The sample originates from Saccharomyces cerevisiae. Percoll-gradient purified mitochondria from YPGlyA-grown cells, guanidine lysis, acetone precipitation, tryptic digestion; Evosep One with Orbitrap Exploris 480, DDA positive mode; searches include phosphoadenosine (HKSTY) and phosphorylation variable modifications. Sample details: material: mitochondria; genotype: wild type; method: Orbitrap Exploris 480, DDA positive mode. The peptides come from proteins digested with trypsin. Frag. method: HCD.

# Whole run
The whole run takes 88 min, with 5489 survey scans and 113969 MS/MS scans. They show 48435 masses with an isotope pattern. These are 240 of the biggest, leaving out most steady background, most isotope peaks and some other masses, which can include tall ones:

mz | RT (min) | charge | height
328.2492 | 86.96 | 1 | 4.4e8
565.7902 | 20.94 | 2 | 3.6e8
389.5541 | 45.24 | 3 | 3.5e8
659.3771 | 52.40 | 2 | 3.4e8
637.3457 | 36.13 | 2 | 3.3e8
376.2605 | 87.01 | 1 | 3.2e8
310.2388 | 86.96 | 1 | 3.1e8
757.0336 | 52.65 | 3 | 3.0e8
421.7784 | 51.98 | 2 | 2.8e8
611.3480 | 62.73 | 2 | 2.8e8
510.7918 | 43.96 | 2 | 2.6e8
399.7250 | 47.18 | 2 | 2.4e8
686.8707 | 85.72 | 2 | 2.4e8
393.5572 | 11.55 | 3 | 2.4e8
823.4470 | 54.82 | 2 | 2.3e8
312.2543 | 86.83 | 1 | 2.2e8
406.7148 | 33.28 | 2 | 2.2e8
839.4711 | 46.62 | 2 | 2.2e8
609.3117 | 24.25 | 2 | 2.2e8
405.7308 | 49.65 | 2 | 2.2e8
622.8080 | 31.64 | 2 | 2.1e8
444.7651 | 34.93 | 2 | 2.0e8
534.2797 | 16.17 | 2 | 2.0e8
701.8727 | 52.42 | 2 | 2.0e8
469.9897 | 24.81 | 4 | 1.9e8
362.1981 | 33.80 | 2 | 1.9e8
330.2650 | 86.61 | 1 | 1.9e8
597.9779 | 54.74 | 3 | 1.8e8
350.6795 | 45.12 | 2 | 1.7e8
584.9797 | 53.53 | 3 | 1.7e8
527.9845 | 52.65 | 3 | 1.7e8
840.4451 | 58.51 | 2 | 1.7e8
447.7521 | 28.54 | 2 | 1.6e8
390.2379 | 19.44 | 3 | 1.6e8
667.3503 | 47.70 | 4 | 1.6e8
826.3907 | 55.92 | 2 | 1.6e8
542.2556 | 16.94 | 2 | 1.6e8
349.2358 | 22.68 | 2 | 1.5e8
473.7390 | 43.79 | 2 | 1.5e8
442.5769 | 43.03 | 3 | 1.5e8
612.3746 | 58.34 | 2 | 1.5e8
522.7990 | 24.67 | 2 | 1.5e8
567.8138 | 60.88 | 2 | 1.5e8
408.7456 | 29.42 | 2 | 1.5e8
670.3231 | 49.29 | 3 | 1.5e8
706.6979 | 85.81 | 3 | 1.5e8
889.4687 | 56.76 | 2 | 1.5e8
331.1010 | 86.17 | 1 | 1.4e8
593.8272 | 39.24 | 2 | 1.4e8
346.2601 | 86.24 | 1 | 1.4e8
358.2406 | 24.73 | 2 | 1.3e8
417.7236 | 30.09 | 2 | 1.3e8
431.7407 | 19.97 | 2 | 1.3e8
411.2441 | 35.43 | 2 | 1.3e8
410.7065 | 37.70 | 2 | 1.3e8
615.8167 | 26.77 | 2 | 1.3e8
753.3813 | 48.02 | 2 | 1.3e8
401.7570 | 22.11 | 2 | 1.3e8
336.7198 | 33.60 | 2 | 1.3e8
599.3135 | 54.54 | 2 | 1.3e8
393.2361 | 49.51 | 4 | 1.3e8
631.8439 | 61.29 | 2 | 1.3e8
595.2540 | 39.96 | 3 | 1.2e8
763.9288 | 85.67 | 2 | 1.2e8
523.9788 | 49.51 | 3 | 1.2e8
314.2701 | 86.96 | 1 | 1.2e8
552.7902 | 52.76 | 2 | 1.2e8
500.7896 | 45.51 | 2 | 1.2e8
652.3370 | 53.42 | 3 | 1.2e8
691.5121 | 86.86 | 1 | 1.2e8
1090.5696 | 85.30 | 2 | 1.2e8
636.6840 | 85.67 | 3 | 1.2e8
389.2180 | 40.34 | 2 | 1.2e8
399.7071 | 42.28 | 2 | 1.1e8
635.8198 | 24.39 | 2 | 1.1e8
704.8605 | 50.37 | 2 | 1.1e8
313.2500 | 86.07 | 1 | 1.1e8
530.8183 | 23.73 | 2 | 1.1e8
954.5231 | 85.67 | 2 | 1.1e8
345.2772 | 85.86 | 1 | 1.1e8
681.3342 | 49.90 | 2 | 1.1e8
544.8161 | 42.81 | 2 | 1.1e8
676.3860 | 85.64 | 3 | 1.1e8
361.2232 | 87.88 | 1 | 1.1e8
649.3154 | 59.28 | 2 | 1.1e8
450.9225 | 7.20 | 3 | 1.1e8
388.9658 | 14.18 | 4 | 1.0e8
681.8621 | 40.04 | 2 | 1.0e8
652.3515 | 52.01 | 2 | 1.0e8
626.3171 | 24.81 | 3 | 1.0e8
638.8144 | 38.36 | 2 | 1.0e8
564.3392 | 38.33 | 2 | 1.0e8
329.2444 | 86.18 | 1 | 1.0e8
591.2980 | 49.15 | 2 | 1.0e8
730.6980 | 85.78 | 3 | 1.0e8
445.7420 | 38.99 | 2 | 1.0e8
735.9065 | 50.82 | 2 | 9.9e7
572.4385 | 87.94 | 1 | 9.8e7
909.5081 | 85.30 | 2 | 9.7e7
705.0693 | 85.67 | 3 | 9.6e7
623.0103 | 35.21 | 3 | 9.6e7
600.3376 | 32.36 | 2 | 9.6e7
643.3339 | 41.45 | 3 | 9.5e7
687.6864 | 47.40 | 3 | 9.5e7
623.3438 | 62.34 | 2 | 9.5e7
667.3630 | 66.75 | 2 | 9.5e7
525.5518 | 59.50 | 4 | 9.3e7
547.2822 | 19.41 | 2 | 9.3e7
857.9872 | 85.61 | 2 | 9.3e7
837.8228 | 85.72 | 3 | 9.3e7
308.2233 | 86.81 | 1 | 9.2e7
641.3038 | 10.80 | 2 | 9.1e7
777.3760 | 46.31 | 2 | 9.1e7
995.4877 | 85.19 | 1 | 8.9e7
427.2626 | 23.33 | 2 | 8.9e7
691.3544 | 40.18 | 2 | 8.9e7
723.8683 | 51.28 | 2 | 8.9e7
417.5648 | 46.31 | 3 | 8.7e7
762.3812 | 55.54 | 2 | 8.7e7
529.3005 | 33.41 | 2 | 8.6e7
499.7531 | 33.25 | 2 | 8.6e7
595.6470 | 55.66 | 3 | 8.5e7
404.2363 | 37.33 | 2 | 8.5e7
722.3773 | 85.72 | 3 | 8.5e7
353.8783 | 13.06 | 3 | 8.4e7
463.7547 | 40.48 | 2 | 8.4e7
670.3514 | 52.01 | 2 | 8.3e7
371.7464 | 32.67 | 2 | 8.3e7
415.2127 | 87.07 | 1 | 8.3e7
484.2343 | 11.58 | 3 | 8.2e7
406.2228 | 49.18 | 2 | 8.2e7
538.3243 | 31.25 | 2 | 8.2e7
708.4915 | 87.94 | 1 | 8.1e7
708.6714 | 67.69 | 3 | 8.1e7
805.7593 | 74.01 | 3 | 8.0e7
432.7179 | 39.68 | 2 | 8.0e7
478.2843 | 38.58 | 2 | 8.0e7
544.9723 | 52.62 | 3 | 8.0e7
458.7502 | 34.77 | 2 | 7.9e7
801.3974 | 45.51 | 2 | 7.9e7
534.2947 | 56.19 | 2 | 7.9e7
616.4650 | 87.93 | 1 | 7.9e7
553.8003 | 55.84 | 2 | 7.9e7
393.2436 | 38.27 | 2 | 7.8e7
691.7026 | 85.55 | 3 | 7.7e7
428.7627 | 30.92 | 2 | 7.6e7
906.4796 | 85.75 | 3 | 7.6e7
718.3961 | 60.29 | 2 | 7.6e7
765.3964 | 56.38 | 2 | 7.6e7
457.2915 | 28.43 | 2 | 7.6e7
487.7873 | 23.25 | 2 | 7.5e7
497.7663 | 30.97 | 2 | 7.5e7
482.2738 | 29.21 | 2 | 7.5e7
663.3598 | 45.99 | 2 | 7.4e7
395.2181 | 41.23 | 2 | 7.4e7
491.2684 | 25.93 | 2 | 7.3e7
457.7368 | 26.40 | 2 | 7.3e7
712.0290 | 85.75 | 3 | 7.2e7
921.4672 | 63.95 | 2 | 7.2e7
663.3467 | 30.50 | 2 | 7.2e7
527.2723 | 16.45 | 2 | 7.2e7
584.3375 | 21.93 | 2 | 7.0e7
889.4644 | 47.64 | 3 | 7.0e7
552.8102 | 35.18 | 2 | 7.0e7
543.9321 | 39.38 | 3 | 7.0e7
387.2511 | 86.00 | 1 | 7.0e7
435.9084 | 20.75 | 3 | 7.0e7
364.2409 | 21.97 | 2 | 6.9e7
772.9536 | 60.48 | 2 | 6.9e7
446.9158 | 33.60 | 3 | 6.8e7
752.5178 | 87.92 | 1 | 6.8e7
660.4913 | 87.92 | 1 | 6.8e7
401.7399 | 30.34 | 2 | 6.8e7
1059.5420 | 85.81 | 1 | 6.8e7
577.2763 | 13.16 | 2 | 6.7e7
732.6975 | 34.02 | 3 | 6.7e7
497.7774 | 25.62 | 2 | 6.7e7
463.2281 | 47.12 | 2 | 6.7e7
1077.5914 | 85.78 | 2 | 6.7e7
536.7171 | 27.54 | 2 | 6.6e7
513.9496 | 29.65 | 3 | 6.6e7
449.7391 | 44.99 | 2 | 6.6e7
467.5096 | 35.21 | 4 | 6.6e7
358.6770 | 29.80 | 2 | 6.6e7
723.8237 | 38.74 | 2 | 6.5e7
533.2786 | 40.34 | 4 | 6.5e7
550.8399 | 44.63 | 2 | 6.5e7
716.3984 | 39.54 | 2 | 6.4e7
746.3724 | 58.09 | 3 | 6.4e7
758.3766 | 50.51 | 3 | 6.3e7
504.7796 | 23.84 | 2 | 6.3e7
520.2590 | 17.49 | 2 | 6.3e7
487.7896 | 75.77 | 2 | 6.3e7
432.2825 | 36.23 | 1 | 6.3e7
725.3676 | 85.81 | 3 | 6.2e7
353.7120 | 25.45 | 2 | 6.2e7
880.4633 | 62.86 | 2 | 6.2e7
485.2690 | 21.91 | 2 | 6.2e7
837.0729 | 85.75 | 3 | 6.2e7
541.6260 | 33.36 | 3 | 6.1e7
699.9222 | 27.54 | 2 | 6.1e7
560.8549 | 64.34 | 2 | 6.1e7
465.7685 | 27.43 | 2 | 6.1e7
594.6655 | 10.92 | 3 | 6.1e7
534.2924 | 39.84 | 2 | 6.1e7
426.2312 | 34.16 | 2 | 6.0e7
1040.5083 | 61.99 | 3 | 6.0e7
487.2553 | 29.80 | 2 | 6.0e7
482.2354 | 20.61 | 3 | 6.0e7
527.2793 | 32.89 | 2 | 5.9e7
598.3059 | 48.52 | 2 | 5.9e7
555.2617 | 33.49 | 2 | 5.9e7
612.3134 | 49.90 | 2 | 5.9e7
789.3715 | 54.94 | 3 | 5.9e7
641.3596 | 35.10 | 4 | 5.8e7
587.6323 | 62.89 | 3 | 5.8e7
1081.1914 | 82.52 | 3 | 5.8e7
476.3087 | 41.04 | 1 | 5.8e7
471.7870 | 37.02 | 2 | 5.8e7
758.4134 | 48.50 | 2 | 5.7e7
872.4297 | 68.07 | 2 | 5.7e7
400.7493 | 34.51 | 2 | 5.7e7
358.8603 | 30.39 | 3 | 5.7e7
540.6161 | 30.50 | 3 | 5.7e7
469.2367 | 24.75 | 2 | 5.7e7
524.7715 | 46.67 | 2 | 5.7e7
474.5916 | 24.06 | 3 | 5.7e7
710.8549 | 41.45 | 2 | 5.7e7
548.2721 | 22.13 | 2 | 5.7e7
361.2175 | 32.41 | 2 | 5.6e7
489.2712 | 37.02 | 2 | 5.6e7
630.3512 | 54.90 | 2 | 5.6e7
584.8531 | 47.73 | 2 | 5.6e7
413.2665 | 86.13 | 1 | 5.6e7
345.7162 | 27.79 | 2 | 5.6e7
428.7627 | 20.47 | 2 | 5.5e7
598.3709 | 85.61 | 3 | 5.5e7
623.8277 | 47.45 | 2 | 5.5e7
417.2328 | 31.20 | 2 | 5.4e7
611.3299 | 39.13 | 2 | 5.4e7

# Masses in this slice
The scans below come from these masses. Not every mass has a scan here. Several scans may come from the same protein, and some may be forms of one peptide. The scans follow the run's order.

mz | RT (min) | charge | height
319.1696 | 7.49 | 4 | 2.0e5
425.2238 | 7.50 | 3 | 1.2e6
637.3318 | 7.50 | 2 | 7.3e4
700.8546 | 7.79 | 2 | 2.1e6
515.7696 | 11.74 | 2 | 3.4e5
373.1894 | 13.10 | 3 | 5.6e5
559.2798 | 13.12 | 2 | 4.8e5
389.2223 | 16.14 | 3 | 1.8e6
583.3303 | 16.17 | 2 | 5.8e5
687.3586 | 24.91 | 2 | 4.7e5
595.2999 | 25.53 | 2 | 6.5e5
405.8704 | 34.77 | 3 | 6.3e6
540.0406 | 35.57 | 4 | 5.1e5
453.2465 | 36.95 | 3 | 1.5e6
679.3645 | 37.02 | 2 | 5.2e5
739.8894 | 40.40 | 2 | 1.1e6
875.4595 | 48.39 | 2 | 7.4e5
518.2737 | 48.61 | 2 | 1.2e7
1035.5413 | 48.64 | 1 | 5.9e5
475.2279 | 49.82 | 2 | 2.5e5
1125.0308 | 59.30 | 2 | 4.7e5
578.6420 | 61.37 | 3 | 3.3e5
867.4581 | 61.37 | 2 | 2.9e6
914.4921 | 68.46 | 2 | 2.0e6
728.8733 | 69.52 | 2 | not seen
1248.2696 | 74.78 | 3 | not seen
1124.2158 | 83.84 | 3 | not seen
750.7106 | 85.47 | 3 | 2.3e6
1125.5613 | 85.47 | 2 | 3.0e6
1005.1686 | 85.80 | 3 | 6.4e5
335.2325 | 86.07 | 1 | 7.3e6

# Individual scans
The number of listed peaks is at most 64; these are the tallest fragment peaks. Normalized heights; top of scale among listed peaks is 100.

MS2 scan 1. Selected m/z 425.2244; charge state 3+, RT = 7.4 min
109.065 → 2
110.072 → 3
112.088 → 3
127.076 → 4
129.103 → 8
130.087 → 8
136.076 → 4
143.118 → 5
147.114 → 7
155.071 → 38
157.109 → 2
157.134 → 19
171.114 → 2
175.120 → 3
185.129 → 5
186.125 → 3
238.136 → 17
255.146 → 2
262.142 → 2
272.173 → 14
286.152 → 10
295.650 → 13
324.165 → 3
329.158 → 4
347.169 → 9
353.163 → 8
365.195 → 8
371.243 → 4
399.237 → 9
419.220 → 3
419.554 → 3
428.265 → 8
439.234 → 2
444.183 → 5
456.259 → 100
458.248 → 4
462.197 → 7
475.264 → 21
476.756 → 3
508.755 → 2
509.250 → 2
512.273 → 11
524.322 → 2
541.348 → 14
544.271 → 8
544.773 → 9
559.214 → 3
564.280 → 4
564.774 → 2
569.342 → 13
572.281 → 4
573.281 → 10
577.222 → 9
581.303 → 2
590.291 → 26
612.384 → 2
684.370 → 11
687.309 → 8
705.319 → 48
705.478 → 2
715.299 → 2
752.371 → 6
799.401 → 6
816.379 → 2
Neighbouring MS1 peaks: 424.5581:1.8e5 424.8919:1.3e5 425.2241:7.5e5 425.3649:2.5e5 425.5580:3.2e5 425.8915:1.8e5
Suggested sequence: RELGIDDGRDK
Chance of being right: 99%
Close rivals: nothing close
From: Lon protease homolog, mitochondrial (PIM1, P36775)
Ions assigned: 456.259: b4, 705.319: y6, 590.291: y5, 475.264: y4, 238.136: y4^2, 541.348: a5, 295.650: y5^2, 569.342: b5, 684.370: b6, 286.152: b2, 399.237: b3, 353.163: y6^2, 687.309: y6-H2O, 129.103: y1-H2O, 428.265: a4, 130.087: y1-NH3, 147.114: y1, 799.401: b7, 143.118: internal LG-CO, 444.183: internal DDGR, 371.243: a3, 564.280: b10^2, 329.158: internal DGR, 572.281: y5-H2O, 419.554: prec-H2O^3+i, 112.088: immonium R-NH3, 419.220: prec-H2O^3, 439.234: b4-NH3, 171.114: internal LG, 262.142: y2

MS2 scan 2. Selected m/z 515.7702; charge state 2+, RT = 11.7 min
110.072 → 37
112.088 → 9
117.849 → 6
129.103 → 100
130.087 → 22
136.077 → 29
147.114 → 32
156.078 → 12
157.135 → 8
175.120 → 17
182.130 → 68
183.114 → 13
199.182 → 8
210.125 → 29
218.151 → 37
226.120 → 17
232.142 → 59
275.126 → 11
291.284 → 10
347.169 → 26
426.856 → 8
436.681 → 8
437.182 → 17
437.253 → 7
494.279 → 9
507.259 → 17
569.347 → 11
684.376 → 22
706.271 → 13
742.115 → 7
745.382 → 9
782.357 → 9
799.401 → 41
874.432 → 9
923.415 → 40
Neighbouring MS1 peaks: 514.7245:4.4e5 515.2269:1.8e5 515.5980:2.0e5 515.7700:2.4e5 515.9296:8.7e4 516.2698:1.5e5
Relative to scan 1, this peptide measures about 243.13 Da lighter. Shared peaks include that scan's b5, b6 and b7. Shifted by that mass: that scan's y4 to 232.142 (y2 here), y5 to 347.169 (y3 here).
Suggested sequence: RELGIDDGR
Chance of being right: 99%
Close rivals: nothing close
From: Lon protease homolog, mitochondrial (PIM1, P36775)
Ions assigned: 232.142: y2, 799.401: b7, 347.169: y3, 684.376: b6, 507.259: prec-NH3^2, 175.120: y1, 569.347: b5, 112.088: immonium R-NH3, 874.432: y8, 745.382: y7

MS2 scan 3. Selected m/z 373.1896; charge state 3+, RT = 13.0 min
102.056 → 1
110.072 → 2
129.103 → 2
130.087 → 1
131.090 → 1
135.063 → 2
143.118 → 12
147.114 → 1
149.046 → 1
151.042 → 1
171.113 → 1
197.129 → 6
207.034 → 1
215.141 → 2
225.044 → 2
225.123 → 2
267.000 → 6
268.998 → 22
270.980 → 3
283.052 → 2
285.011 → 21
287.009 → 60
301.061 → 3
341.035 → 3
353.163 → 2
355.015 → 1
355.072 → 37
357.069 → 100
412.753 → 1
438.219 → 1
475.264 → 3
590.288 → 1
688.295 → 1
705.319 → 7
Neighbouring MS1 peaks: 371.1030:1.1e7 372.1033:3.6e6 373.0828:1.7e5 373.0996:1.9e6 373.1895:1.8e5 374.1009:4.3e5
Relative to scan 1, this peptide measures about 156.10 Da lighter. Recurring here: that scan's y1, y4, y5, y6 and y6^2.
Suggested sequence: ELGIDDGRDK
Chance of being right: 90%
Close rivals: nothing close
From: Lon protease homolog, mitochondrial (PIM1, P36775)
Ions assigned: 705.319: y6, 475.264: y4, 353.163: y6^2, 215.141: a2, 129.103: y1-H2O, 225.123: b2-H2O, 147.114: y1, 130.087: y1-NH3, 590.288: y5, 102.056: a1, 438.219: y8^2, 688.295: y6-NH3

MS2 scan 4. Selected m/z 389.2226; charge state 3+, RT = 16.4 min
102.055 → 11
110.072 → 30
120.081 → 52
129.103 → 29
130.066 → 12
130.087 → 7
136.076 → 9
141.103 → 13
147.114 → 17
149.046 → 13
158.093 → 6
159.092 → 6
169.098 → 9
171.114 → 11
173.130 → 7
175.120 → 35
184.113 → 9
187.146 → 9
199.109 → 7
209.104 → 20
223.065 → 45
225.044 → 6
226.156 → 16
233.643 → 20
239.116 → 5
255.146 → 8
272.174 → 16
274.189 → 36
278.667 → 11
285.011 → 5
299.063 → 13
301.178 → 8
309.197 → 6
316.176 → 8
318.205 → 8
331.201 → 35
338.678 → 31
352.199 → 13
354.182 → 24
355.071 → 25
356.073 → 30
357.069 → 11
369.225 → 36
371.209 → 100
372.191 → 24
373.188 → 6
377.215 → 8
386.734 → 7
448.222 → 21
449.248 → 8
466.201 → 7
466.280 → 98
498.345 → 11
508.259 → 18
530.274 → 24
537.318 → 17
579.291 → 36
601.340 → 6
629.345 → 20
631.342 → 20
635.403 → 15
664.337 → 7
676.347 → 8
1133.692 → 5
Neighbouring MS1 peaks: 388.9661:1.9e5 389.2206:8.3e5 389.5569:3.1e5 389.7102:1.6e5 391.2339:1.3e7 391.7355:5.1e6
Suggested sequence: KQSWVAPPPR
Chance of being right: 99%
Close rivals: nothing close
From: Dihydroxy-acid dehydratase, mitochondrial (ILV3, P39522)
Ions assigned: 466.280: y4, 369.225: y3, 175.120: y1, 530.274: b4, 233.643: y4^2, 629.345: b5, 537.318: y5, 272.174: y2, 352.199: y3-NH3, 449.248: y4-NH3, 255.146: y2-NH3, 158.093: y1-NH3, 373.188: internal SWV, 159.092: immonium W

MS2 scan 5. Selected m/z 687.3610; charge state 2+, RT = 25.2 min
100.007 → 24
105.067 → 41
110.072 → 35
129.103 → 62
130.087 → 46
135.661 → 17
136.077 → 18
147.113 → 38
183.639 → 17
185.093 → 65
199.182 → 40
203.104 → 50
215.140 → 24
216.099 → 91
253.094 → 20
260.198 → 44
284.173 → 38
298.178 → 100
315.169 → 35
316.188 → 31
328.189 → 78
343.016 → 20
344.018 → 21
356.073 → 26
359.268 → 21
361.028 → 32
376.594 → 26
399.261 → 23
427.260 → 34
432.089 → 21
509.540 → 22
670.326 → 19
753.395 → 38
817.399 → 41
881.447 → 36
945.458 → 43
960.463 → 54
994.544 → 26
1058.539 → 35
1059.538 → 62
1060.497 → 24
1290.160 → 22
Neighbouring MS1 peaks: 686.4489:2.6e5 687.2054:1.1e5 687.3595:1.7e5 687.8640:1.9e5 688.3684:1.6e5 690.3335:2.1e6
Suggested sequence: TTLIQSAM[Oxidation]IDHK
Chance of being right: 99%
Close rivals: nothing close
From: Uncharacterized mitochondrial carrier YFR045W (YFR045W, P43617) (or a close relative)
Ions assigned: 298.178: b3-H2O, 185.093: b2-H2O, 129.103: y1-H2O, 203.104: b2, 130.087: y1-NH3, 945.458: y8, 817.399: y7, 147.113: y1, 753.395: y7-CH4SO, 284.173: y2, 110.072: immonium H, 1058.539: y9, 316.188: b3, 994.544: y9-CH4SO

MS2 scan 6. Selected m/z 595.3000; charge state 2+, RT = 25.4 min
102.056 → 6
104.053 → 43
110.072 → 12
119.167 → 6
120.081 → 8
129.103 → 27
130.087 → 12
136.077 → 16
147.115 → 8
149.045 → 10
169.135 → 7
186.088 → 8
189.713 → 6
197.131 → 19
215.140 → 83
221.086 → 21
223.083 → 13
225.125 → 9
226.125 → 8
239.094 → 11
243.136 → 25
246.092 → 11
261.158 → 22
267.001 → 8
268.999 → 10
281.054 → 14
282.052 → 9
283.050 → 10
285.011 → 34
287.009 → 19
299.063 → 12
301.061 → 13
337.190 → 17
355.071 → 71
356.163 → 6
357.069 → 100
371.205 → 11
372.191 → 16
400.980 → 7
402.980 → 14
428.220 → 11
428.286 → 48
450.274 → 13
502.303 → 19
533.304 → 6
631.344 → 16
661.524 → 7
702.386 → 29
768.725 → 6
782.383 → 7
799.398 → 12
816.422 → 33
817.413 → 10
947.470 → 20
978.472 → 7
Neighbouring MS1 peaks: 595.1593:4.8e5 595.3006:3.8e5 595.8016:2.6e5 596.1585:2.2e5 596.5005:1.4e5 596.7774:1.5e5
Suggested sequence: ELMNAELQNK
Chance of being right: 99%
Close rivals: nothing close
From: Lon protease homolog, mitochondrial (PIM1, P36775)
Ions assigned: 215.140: a2, 104.053: immonium M, 816.422: y7, 702.386: y6, 129.103: y1-H2O, 243.136: b2, 261.158: y2, 947.470: y8, 502.303: y4, 631.344: y5, 372.191: y3-NH3, 799.398: y7-NH3, 130.087: y1-NH3, 428.220: internal NAEL, 371.205: y3-H2O, 225.125: b2-H2O, 147.115: y1, 356.163: b3-H2O, 102.056: a1

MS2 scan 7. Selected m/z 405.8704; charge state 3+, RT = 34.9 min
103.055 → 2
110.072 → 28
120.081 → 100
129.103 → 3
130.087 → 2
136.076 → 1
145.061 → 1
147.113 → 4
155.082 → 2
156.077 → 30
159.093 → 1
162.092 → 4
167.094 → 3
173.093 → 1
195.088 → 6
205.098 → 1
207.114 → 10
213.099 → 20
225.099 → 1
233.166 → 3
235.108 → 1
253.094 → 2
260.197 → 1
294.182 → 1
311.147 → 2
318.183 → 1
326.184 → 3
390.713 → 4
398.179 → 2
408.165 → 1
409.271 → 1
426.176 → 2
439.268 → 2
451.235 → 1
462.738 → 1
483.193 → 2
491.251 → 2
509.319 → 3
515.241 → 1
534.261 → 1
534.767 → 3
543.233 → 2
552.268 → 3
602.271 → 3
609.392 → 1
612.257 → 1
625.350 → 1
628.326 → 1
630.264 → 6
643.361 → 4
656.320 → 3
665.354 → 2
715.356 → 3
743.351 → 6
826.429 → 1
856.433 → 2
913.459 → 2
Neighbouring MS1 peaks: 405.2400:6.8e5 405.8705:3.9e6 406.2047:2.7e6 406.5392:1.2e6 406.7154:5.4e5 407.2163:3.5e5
Suggested sequence: FSGGSHGFLIGH
Chance of being right: 99%
Close rivals: nothing close
From: Dihydroxy-acid dehydratase, mitochondrial (ILV3, P39522)
Ions assigned: 120.081: immonium F, 156.077: y1, 110.072: immonium H, 213.099: y2, 207.114: a2, 630.264: b7, 195.088: y2-H2O, 643.361: y6, 390.713: y7^2, 326.184: y3, 534.767: y11^2, 602.271: a7, 491.251: y10^2, 439.268: y4, 225.099: internal SH, 612.257: b7-H2O, 235.108: b2, 318.183: internal GFL, 205.098: internal GF, 145.061: internal SG, 462.738: y9^2

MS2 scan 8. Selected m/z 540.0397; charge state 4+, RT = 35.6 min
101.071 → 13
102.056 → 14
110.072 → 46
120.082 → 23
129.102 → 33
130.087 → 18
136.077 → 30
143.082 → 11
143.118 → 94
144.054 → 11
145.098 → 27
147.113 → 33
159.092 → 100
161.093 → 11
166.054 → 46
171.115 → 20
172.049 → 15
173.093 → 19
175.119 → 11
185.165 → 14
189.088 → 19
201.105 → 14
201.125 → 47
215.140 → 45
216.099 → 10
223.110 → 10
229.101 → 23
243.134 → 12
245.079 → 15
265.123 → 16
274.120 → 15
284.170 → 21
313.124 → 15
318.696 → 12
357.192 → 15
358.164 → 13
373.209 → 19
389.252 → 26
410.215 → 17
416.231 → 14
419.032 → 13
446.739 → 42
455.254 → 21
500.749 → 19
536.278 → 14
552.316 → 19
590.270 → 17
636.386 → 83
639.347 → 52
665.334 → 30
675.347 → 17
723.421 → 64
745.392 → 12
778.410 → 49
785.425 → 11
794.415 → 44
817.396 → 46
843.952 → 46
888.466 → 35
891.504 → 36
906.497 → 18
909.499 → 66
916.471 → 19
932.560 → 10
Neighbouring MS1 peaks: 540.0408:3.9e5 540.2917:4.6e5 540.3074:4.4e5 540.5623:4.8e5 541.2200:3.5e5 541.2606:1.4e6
Suggested sequence: LEDIVVERIPDSELQHHK
Chance of being right: 90%
Close rivals: nothing close
From: Lon protease homolog, mitochondrial (PIM1, P36775)
Ions assigned: 110.072: immonium H, 843.952: y14^2, 215.140: a2, 794.415: y13^2, 129.102: y1-H2O, 147.113: y1, 284.170: y2, 130.087: y1-NH3, 675.347: b12-NH3^2, 102.056: immonium E, 101.071: immonium Q, 358.164: b3, 243.134: b2

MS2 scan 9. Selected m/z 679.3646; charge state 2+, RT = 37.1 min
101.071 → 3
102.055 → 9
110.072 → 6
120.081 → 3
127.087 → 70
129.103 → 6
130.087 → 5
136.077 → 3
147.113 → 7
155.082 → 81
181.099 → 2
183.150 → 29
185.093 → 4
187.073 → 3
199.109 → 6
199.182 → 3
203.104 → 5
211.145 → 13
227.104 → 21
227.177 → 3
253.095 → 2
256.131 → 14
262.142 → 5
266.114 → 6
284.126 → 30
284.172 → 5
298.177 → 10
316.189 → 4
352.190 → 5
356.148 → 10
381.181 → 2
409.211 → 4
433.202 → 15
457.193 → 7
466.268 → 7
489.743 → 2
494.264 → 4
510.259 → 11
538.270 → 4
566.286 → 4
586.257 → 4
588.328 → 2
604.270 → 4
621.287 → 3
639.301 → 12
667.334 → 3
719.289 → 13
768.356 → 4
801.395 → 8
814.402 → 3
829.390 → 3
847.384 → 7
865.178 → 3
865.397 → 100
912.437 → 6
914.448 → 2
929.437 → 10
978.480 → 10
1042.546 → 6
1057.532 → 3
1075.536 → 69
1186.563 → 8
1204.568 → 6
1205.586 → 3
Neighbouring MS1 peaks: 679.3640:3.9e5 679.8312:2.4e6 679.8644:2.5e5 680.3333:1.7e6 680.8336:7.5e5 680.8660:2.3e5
Against scan 5, this peptide measures about 15.99 Da lighter. The peaks in common include that scan's b2, b3, y1 and y2. Shifted by that mass: that scan's y7 to 801.395, y9 to 1042.546.
Suggested sequence: TTLIQSAMIDHK
Chance of being right: 90%
Close rivals: nothing close
From: Uncharacterized mitochondrial carrier YFR045W (YFR045W, P43617) (or a close relative)
Ions assigned: 298.177: b3-H2O, 929.437: y8, 801.395: y7, 147.113: y1, 129.103: y1-H2O, 110.072: immonium H, 912.437: y8-NH3, 1042.546: y9, 130.087: y1-NH3, 284.172: y2, 203.104: b2, 494.264: y4-H2O, 316.189: b3, 185.093: b2-H2O, 101.071: immonium Q, 1057.532: b10-NH3, 381.181: y3-H2O
Apparently also in the isolation window: GPEPLPEETFDK, charge 2, m/z 679.83; its peaks: 155.082: b2, 262.142: y2, 284.126: b3, 409.211: y3, 510.259: y4, 639.301: y5, 865.397: y7, 978.480: y8, 1075.536: y9

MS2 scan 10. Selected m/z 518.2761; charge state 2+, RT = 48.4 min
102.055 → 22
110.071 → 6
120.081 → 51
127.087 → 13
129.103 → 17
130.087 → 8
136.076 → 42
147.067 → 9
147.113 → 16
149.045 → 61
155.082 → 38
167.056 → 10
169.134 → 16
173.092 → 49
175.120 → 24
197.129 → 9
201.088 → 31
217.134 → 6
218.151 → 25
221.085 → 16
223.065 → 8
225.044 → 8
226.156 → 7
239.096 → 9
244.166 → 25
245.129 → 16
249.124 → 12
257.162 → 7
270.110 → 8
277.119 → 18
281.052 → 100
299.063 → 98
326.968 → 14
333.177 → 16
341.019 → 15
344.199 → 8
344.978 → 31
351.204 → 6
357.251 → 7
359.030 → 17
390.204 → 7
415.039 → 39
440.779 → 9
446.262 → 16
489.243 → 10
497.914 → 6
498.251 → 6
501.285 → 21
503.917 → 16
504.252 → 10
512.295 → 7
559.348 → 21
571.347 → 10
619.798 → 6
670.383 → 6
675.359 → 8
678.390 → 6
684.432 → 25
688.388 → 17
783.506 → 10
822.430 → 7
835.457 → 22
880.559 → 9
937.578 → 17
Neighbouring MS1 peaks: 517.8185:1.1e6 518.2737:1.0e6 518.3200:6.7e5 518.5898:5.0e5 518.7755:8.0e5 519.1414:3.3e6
Suggested sequence: AEFEILDAK
Chance of being right: 99%
Close rivals: nothing close
From: Lon protease homolog, mitochondrial (PIM1, P36775)
Ions assigned: 120.081: immonium F, 173.092: a2, 201.088: b2, 218.151: y2, 102.055: immonium E, 835.457: y7, 559.348: y5, 688.388: y6, 129.103: y1-H2O, 446.262: y4, 333.177: y3, 147.113: y1, 130.087: y1-NH3, 390.204: internal FEI, 670.383: y6-H2O

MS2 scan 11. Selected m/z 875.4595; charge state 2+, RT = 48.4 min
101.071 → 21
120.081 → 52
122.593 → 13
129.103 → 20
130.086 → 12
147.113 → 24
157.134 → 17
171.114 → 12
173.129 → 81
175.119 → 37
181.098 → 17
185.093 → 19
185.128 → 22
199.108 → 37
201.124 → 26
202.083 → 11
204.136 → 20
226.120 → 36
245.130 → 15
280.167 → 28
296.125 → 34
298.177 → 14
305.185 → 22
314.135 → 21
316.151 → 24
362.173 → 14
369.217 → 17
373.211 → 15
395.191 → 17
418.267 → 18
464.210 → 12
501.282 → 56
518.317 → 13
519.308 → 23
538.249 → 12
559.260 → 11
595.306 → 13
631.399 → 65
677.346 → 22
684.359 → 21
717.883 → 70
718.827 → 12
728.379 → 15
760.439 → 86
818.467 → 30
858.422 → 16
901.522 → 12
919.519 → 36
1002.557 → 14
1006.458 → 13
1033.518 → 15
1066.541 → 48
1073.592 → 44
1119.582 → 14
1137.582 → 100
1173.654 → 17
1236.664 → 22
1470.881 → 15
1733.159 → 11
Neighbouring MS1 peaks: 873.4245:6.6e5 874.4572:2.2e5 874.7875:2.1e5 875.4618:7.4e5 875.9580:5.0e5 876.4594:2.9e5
Suggested sequence: SIDPTVAM[Oxidation]TGELTLTGK
Chance of being right: 90%
Close rivals: nothing close
From: Lon protease homolog, mitochondrial (PIM1, P36775)
Ions assigned: 1137.582: y11, 173.129: a2, 717.883: y14^2, 1066.541: y10, 1073.592: y11-CH4SO, 199.108: internal PT, 919.519: y9, 296.125: internal DPT-H2O, 818.467: y8, 280.167: internal PTV-H2O, 201.124: b2, 147.113: y1, 316.151: b3, 519.308: y5, 305.185: y3, 1236.664: y12, 684.359: b7, 314.135: internal DPT, 204.136: y2, 129.103: y1-H2O, 418.267: y4, 395.191: b4-H2O, 181.098: internal PT-H2O, 369.217: internal PTVA, 373.211: internal TLTG, 1002.557: y10-CH4SO, 298.177: internal PTV, 1119.582: y11-H2O, 595.306: b6-H2O, 130.086: y1-NH3, 171.114: internal VA

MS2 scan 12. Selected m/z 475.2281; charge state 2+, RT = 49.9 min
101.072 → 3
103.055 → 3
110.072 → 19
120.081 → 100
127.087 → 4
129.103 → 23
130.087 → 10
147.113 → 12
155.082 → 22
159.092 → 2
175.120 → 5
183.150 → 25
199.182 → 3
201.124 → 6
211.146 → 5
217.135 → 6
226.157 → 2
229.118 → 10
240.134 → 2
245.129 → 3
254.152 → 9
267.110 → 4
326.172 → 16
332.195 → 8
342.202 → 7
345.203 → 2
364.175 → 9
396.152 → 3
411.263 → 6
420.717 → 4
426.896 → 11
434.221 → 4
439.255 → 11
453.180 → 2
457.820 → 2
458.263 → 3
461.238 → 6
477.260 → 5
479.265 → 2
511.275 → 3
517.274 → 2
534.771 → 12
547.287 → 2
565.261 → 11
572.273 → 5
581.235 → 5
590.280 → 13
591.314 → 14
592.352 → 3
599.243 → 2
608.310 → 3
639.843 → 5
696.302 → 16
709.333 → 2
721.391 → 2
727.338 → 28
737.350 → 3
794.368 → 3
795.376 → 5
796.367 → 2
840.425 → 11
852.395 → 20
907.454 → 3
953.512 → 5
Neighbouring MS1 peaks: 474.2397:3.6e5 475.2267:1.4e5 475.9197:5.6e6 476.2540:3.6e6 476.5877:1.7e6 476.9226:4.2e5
Suggested sequence: PGVMMAMGR
Chance of being right: 99%
Close rivals: nothing close
From: Dihydroxy-acid dehydratase, mitochondrial (ILV3, P39522)
Ions assigned: 155.082: b2, 852.395: y8, 696.302: y6, 565.261: y5, 254.152: b3, 175.120: y1, 795.376: y7, 127.087: a2, 434.221: y4, 226.157: a3

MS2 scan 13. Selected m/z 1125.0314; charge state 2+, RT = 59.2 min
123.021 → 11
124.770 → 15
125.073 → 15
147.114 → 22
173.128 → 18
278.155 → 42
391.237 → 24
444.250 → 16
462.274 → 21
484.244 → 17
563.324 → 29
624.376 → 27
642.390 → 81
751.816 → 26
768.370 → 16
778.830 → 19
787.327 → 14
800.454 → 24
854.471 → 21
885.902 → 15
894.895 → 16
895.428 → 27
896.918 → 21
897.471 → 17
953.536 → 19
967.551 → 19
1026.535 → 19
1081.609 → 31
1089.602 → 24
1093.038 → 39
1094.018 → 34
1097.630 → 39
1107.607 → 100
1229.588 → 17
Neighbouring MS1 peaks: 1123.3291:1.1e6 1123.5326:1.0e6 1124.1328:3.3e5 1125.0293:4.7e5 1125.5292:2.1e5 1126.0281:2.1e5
Suggested sequence: SAGLENSHVDM[Oxidation]TEDAITALMK
Chance of being right: 90%
Close rivals: nothing close
From: Lon protease homolog, mitochondrial (PIM1, P36775)
Ions assigned: 278.155: y2, 563.324: y5, 895.428: b9, 751.816: b14^2, 391.237: y3, 147.114: y1, 462.274: y4, 787.327: b15^2

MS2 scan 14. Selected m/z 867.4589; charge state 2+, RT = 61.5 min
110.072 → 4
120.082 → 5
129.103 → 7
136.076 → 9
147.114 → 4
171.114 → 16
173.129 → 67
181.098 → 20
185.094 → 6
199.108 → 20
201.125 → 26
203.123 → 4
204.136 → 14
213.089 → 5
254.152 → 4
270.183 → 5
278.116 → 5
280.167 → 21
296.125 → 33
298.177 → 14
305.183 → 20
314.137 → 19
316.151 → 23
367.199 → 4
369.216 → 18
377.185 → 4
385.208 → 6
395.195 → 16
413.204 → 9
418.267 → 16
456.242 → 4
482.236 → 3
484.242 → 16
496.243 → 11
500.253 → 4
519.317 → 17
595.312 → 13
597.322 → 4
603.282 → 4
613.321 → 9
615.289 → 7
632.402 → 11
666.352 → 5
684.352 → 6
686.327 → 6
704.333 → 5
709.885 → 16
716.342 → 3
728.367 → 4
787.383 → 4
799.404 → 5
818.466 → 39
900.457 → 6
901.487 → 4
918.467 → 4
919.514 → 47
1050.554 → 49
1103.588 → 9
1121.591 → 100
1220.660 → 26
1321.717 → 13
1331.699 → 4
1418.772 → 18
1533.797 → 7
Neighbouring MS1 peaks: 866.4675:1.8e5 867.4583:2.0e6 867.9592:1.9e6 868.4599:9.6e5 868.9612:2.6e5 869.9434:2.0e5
Relative to scan 11, the neutral mass is about 16.00 Da lighter. Recurring here: that scan's b7, y1, y2, y3, y4, y5, y8 and y9. Shifted by that mass, divided by the ion's charge: that scan's y10 to 1050.554, y11 to 1121.591, y12 to 1220.660, y14^2 to 709.885.
Suggested sequence: SIDPTVAMTGELTLTGK
Chance of being right: 99%
Close rivals: nothing close
From: Lon protease homolog, mitochondrial (PIM1, P36775)
Ions assigned: 1121.591: y11, 173.129: a2, 1050.554: y10, 919.514: y9, 818.466: y8, 296.125: internal DPT-H2O, 1220.660: y12, 201.125: b2, 316.151: b3, 280.167: internal PTV-H2O, 199.108: internal PT, 181.098: internal PT-H2O, 305.183: y3, 314.137: internal DPT, 1418.772: y14, 369.216: internal PTVA, 519.317: y5, 395.195: b4-H2O, 171.114: internal VA, 418.267: y4, 709.885: y14^2, 298.177: internal PTV, 204.136: y2, 1321.717: y13, 595.312: b6-H2O, 632.402: y6, 496.243: b5-H2O, 1103.588: y11-H2O, 613.321: b6, 413.204: b4, 1533.797: y15, 129.103: y1-H2O, 385.208: a4, 185.094: internal DP-CO, 684.352: b7, 213.089: internal DP, 666.352: b7-H2O, 500.253: internal PTVAM, 147.114: y1

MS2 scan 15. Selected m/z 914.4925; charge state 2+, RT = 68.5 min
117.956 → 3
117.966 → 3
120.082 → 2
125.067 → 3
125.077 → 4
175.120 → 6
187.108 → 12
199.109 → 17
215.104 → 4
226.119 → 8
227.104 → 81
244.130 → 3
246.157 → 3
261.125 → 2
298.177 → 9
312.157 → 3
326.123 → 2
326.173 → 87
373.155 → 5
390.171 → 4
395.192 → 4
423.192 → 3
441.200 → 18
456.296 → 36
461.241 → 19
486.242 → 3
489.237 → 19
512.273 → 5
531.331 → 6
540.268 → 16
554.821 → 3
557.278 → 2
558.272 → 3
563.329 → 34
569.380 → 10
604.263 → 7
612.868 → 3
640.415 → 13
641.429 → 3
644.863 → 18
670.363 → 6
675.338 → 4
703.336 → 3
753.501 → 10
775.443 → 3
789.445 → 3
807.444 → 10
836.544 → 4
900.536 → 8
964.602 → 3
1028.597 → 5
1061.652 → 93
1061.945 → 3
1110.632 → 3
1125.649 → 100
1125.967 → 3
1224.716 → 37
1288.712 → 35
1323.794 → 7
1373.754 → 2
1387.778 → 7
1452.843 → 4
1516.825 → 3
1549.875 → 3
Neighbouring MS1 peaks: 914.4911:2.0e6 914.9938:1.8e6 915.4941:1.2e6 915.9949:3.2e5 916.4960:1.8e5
Suggested sequence: DVPEVYPQM[Oxidation]LALPIAR
Chance of being right: 99%
Close rivals: nothing close
From: Lon protease homolog, mitochondrial (PIM1, P36775)
Ions assigned: 1125.649: y10, 1061.652: y10-CH4SO, 326.173: internal VPE, 227.104: internal PE, 1224.716: y11-CH4SO, 456.296: y4, 1288.712: y11, 563.329: y10^2, 489.237: internal PEVY, 644.863: y11^2, 441.200: b4, 199.109: internal PE-CO, 540.268: b5, 640.415: y6, 187.108: a2, 753.501: y7, 569.380: y5, 807.444: y14^2, 226.119: internal PQ, 900.536: y8, 1387.778: y12, 531.331: y10-CH4SO^2, 670.363: internal PQM[Oxidation]LAL, 175.120: y1, 1028.597: y9, 373.155: internal PQM[Oxidation], 512.273: a5, 836.544: y8-CH4SO, 215.104: b2, 675.338: a6, 1549.875: y14-CH4SO, 486.242: internal PQM[Oxidation]L, 1516.825: y13, 246.157: y2, 775.443: y14-CH4SO^2, 703.336: b6, 312.157: b3, 423.192: b4-H2O, 554.821: y10-NH3^2, 964.602: y9-CH4SO, 557.278: internal PQM[Oxidation]LA, 261.125: internal YP

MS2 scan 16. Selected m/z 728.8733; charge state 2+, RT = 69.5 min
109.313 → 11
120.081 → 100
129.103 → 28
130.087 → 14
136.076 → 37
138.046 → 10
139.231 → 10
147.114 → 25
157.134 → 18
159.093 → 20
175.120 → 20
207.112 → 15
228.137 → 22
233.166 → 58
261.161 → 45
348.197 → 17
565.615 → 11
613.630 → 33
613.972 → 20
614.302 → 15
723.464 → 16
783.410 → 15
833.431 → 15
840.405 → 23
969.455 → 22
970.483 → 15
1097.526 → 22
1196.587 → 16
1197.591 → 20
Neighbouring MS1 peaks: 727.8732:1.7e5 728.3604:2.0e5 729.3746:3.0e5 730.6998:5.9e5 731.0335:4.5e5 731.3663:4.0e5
Suggested sequence: IFVQEGMATFWK
Chance of being right: 90%
Close rivals: nothing close
From: Uncharacterized mitochondrial carrier YFR045W (YFR045W, P43617) (or a close relative)
Ions assigned: 120.081: immonium F, 233.166: a2, 261.161: b2, 129.103: y1-H2O, 147.114: y1, 840.405: y7, 1097.526: y9, 228.137: internal VQ, 969.455: y8, 159.093: immonium W, 1197.591: y10+i, 1196.587: y10, 130.087: y1-NH3

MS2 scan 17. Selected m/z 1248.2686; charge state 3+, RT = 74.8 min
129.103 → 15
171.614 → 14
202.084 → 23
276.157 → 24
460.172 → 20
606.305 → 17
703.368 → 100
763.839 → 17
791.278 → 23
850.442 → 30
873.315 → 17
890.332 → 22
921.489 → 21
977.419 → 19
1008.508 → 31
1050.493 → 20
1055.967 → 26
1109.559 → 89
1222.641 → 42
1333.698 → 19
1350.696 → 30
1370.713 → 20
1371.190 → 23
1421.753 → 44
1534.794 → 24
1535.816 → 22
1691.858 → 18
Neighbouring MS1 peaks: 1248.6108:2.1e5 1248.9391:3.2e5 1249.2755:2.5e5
Suggested sequence: NSEEDTDVITDKNDVYDVGVLAQITSAFPSKDEK
Chance of being right: 90%
Close rivals: nothing close
From: Lon protease homolog, mitochondrial (PIM1, P36775)
Ions assigned: 703.368: y6, 1109.559: y10, 1421.753: y13, 1222.641: y11, 1008.508: y9, 850.442: y7, 1350.696: y12, 276.157: y2, 1534.794: y14, 791.278: b7, 202.084: b2, 890.332: b8, 921.489: y8, 1370.713: y25^2, 460.172: b4, 1333.698: y12-NH3, 977.419: b17^2, 873.315: b8-NH3, 606.305: y5, 129.103: y1-H2O

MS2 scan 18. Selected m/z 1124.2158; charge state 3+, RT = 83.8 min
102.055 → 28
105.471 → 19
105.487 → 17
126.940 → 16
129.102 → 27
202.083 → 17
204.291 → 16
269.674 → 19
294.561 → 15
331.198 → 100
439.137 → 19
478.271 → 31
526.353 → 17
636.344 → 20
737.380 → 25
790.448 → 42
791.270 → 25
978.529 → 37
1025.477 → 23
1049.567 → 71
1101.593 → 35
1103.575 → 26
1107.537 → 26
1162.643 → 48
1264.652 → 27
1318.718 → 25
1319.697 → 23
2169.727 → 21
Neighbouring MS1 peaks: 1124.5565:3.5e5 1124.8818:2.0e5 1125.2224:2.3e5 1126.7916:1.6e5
Relative to scan 17, this peptide measures about 372.16 Da lighter. Recurring here: that scan's b2 and b7. Moved by the same mass: that scan's y9 to 636.344 (y6 here), y12 to 978.529 (y9 here), y14 to 1162.643 (y11 here).
Suggested sequence: NSEEDTDVITDKNDVYDVGVLAQITSAFPSK
Chance of being right: 90%
Close rivals: nothing close
From: Lon protease homolog, mitochondrial (PIM1, P36775)
Ions assigned: 331.198: y3, 1049.567: y10, 1162.643: y11, 978.529: y9, 478.271: y4, 102.055: immonium E, 129.102: y1-H2O, 791.270: b7, 737.380: y7, 1318.718: y13, 636.344: y6, 202.083: b2

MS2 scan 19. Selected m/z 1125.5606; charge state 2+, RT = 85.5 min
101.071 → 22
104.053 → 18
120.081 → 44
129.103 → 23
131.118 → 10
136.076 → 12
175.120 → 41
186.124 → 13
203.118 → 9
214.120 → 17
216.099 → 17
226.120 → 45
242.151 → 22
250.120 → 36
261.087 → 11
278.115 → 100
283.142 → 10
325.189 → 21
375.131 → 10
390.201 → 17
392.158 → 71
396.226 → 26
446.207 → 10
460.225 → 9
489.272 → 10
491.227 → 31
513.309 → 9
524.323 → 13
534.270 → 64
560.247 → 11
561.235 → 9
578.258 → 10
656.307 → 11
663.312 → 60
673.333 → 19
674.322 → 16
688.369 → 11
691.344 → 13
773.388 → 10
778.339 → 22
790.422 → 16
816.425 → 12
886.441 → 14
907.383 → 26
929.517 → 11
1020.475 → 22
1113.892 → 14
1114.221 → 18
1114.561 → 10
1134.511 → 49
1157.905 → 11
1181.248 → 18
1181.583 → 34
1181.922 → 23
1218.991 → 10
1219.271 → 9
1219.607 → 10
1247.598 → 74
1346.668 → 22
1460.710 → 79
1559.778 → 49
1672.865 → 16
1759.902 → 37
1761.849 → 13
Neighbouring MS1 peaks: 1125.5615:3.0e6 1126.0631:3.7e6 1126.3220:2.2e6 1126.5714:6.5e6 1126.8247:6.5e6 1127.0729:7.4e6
Suggested sequence: NYNVSLVNVLNLEDEPFDR
Chance of being right: 99%
Close rivals: nothing close
From: Lon protease homolog, mitochondrial (PIM1, P36775)
Ions assigned: 278.115: b2, 1460.710: y12, 1247.598: y10, 392.158: b3, 534.270: y4, 663.312: y5, 1134.511: y9, 1559.778: y13, 120.081: immonium F, 175.120: y1, 1759.902: y15, 250.120: a2, 491.227: b4, 907.383: y7, 1020.475: y8, 1346.668: y11, 778.339: y6, 673.333: b6-H2O, 214.120: internal NV, 674.322: b6-NH3, 1672.865: y14, 886.441: b8-H2O, 186.124: internal NV-CO, 691.344: b6, 136.076: immonium Y, 261.087: b2-NH3, 560.247: b5-H2O, 773.388: b7-NH3, 375.131: b3-NH3, 578.258: b5, 561.235: b5-NH3

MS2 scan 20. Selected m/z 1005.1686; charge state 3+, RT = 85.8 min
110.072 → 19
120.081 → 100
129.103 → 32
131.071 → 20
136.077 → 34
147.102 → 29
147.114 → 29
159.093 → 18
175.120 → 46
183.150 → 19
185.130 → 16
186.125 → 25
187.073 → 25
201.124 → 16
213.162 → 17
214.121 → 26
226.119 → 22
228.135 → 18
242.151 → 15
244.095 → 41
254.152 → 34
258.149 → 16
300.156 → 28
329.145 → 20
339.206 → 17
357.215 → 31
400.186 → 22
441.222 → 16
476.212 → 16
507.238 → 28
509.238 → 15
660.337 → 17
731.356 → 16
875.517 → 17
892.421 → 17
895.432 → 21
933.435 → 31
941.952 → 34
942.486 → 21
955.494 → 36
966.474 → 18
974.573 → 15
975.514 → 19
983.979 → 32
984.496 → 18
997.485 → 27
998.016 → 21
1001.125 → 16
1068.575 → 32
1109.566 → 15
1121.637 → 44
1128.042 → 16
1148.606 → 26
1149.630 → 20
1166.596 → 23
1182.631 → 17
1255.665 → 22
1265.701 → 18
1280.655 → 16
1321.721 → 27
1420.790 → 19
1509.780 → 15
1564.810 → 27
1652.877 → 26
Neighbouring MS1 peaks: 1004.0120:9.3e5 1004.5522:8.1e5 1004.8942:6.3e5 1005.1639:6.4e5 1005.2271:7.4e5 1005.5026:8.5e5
Suggested sequence: LADFAAAVSAGEEDELQDILSSLNIEHR
Chance of being right: 90%
Close rivals: nothing close
From: Lon protease homolog, mitochondrial (PIM1, P36775)
Ions assigned: 120.081: immonium F, 175.120: y1, 955.494: y8, 1068.575: y9, 300.156: b3, 214.121: internal AAA, 110.072: immonium H, 660.337: b7, 185.130: b2, 441.222: y3, 1128.042: y20^2, 242.151: internal AAV

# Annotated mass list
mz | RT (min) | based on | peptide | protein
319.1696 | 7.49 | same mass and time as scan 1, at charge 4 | RELGIDDGRDK | PIM1
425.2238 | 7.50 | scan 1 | RELGIDDGRDK | PIM1
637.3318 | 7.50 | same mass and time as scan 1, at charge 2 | RELGIDDGRDK | PIM1
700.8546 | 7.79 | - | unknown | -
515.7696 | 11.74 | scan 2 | RELGIDDGR | PIM1
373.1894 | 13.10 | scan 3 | ELGIDDGRDK | PIM1
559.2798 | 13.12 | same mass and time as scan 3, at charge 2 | ELGIDDGRDK | PIM1
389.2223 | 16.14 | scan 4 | KQSWVAPPPR | ILV3
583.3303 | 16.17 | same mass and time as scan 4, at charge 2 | KQSWVAPPPR | ILV3
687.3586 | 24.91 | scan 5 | TTLIQSAM[Oxidation]IDHK | YFR045W (or a close relative)
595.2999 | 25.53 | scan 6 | ELMNAELQNK | PIM1
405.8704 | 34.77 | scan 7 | FSGGSHGFLIGH | ILV3
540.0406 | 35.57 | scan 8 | LEDIVVERIPDSELQHHK | PIM1
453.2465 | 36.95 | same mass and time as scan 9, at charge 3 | TTLIQSAMIDHK | YFR045W (or a close relative)
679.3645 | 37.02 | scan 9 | TTLIQSAMIDHK | YFR045W (or a close relative)
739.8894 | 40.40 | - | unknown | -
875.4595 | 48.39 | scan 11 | SIDPTVAM[Oxidation]TGELTLTGK | PIM1
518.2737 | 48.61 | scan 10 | AEFEILDAK | PIM1
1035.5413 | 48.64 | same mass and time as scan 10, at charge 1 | AEFEILDAK | PIM1
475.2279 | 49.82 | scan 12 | PGVMMAMGR | ILV3
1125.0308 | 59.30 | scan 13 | SAGLENSHVDM[Oxidation]TEDAITALMK | PIM1
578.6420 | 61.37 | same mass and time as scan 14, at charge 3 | SIDPTVAMTGELTLTGK | PIM1
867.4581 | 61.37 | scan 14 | SIDPTVAMTGELTLTGK | PIM1
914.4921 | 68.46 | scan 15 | DVPEVYPQM[Oxidation]LALPIAR | PIM1
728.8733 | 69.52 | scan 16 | IFVQEGMATFWK | YFR045W (or a close relative)
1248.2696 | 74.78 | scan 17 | NSEEDTDVITDKNDVYDVGVLAQITSAFPSKDEK | PIM1
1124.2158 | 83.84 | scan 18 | NSEEDTDVITDKNDVYDVGVLAQITSAFPSK | PIM1
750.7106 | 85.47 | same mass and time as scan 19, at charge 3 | NYNVSLVNVLNLEDEPFDR | PIM1
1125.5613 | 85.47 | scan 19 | NYNVSLVNVLNLEDEPFDR | PIM1
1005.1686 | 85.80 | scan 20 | LADFAAAVSAGEEDELQDILSSLNIEHR | PIM1
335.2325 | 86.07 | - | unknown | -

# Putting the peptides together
- Scans 1, 2, 3, 6, 8, 10, 11, 13, 14, 15, 17, 18, 19 and 20: 13 peptides of Lon protease homolog, mitochondrial (PIM1, P36775). These scans cover residues 174-189, 229-262, 326-343, 372-390, 441-468, 479-488, 515-525, 791-811, 1032-1048 and 1121-1129 of its 1133 residues.
- Scans 4, 7 and 12: 3 peptides of Dihydroxy-acid dehydratase, mitochondrial (ILV3, P39522). These scans cover residues 148-156, 499-510 and 552-561 of its 585 residues.
- Scans 5, 9 and 16: 2 peptides of Uncharacterized mitochondrial carrier YFR045W (YFR045W, P43617). These scans cover residues 125-136 and 265-276 of its 309 residues. Each could also come from a close relative.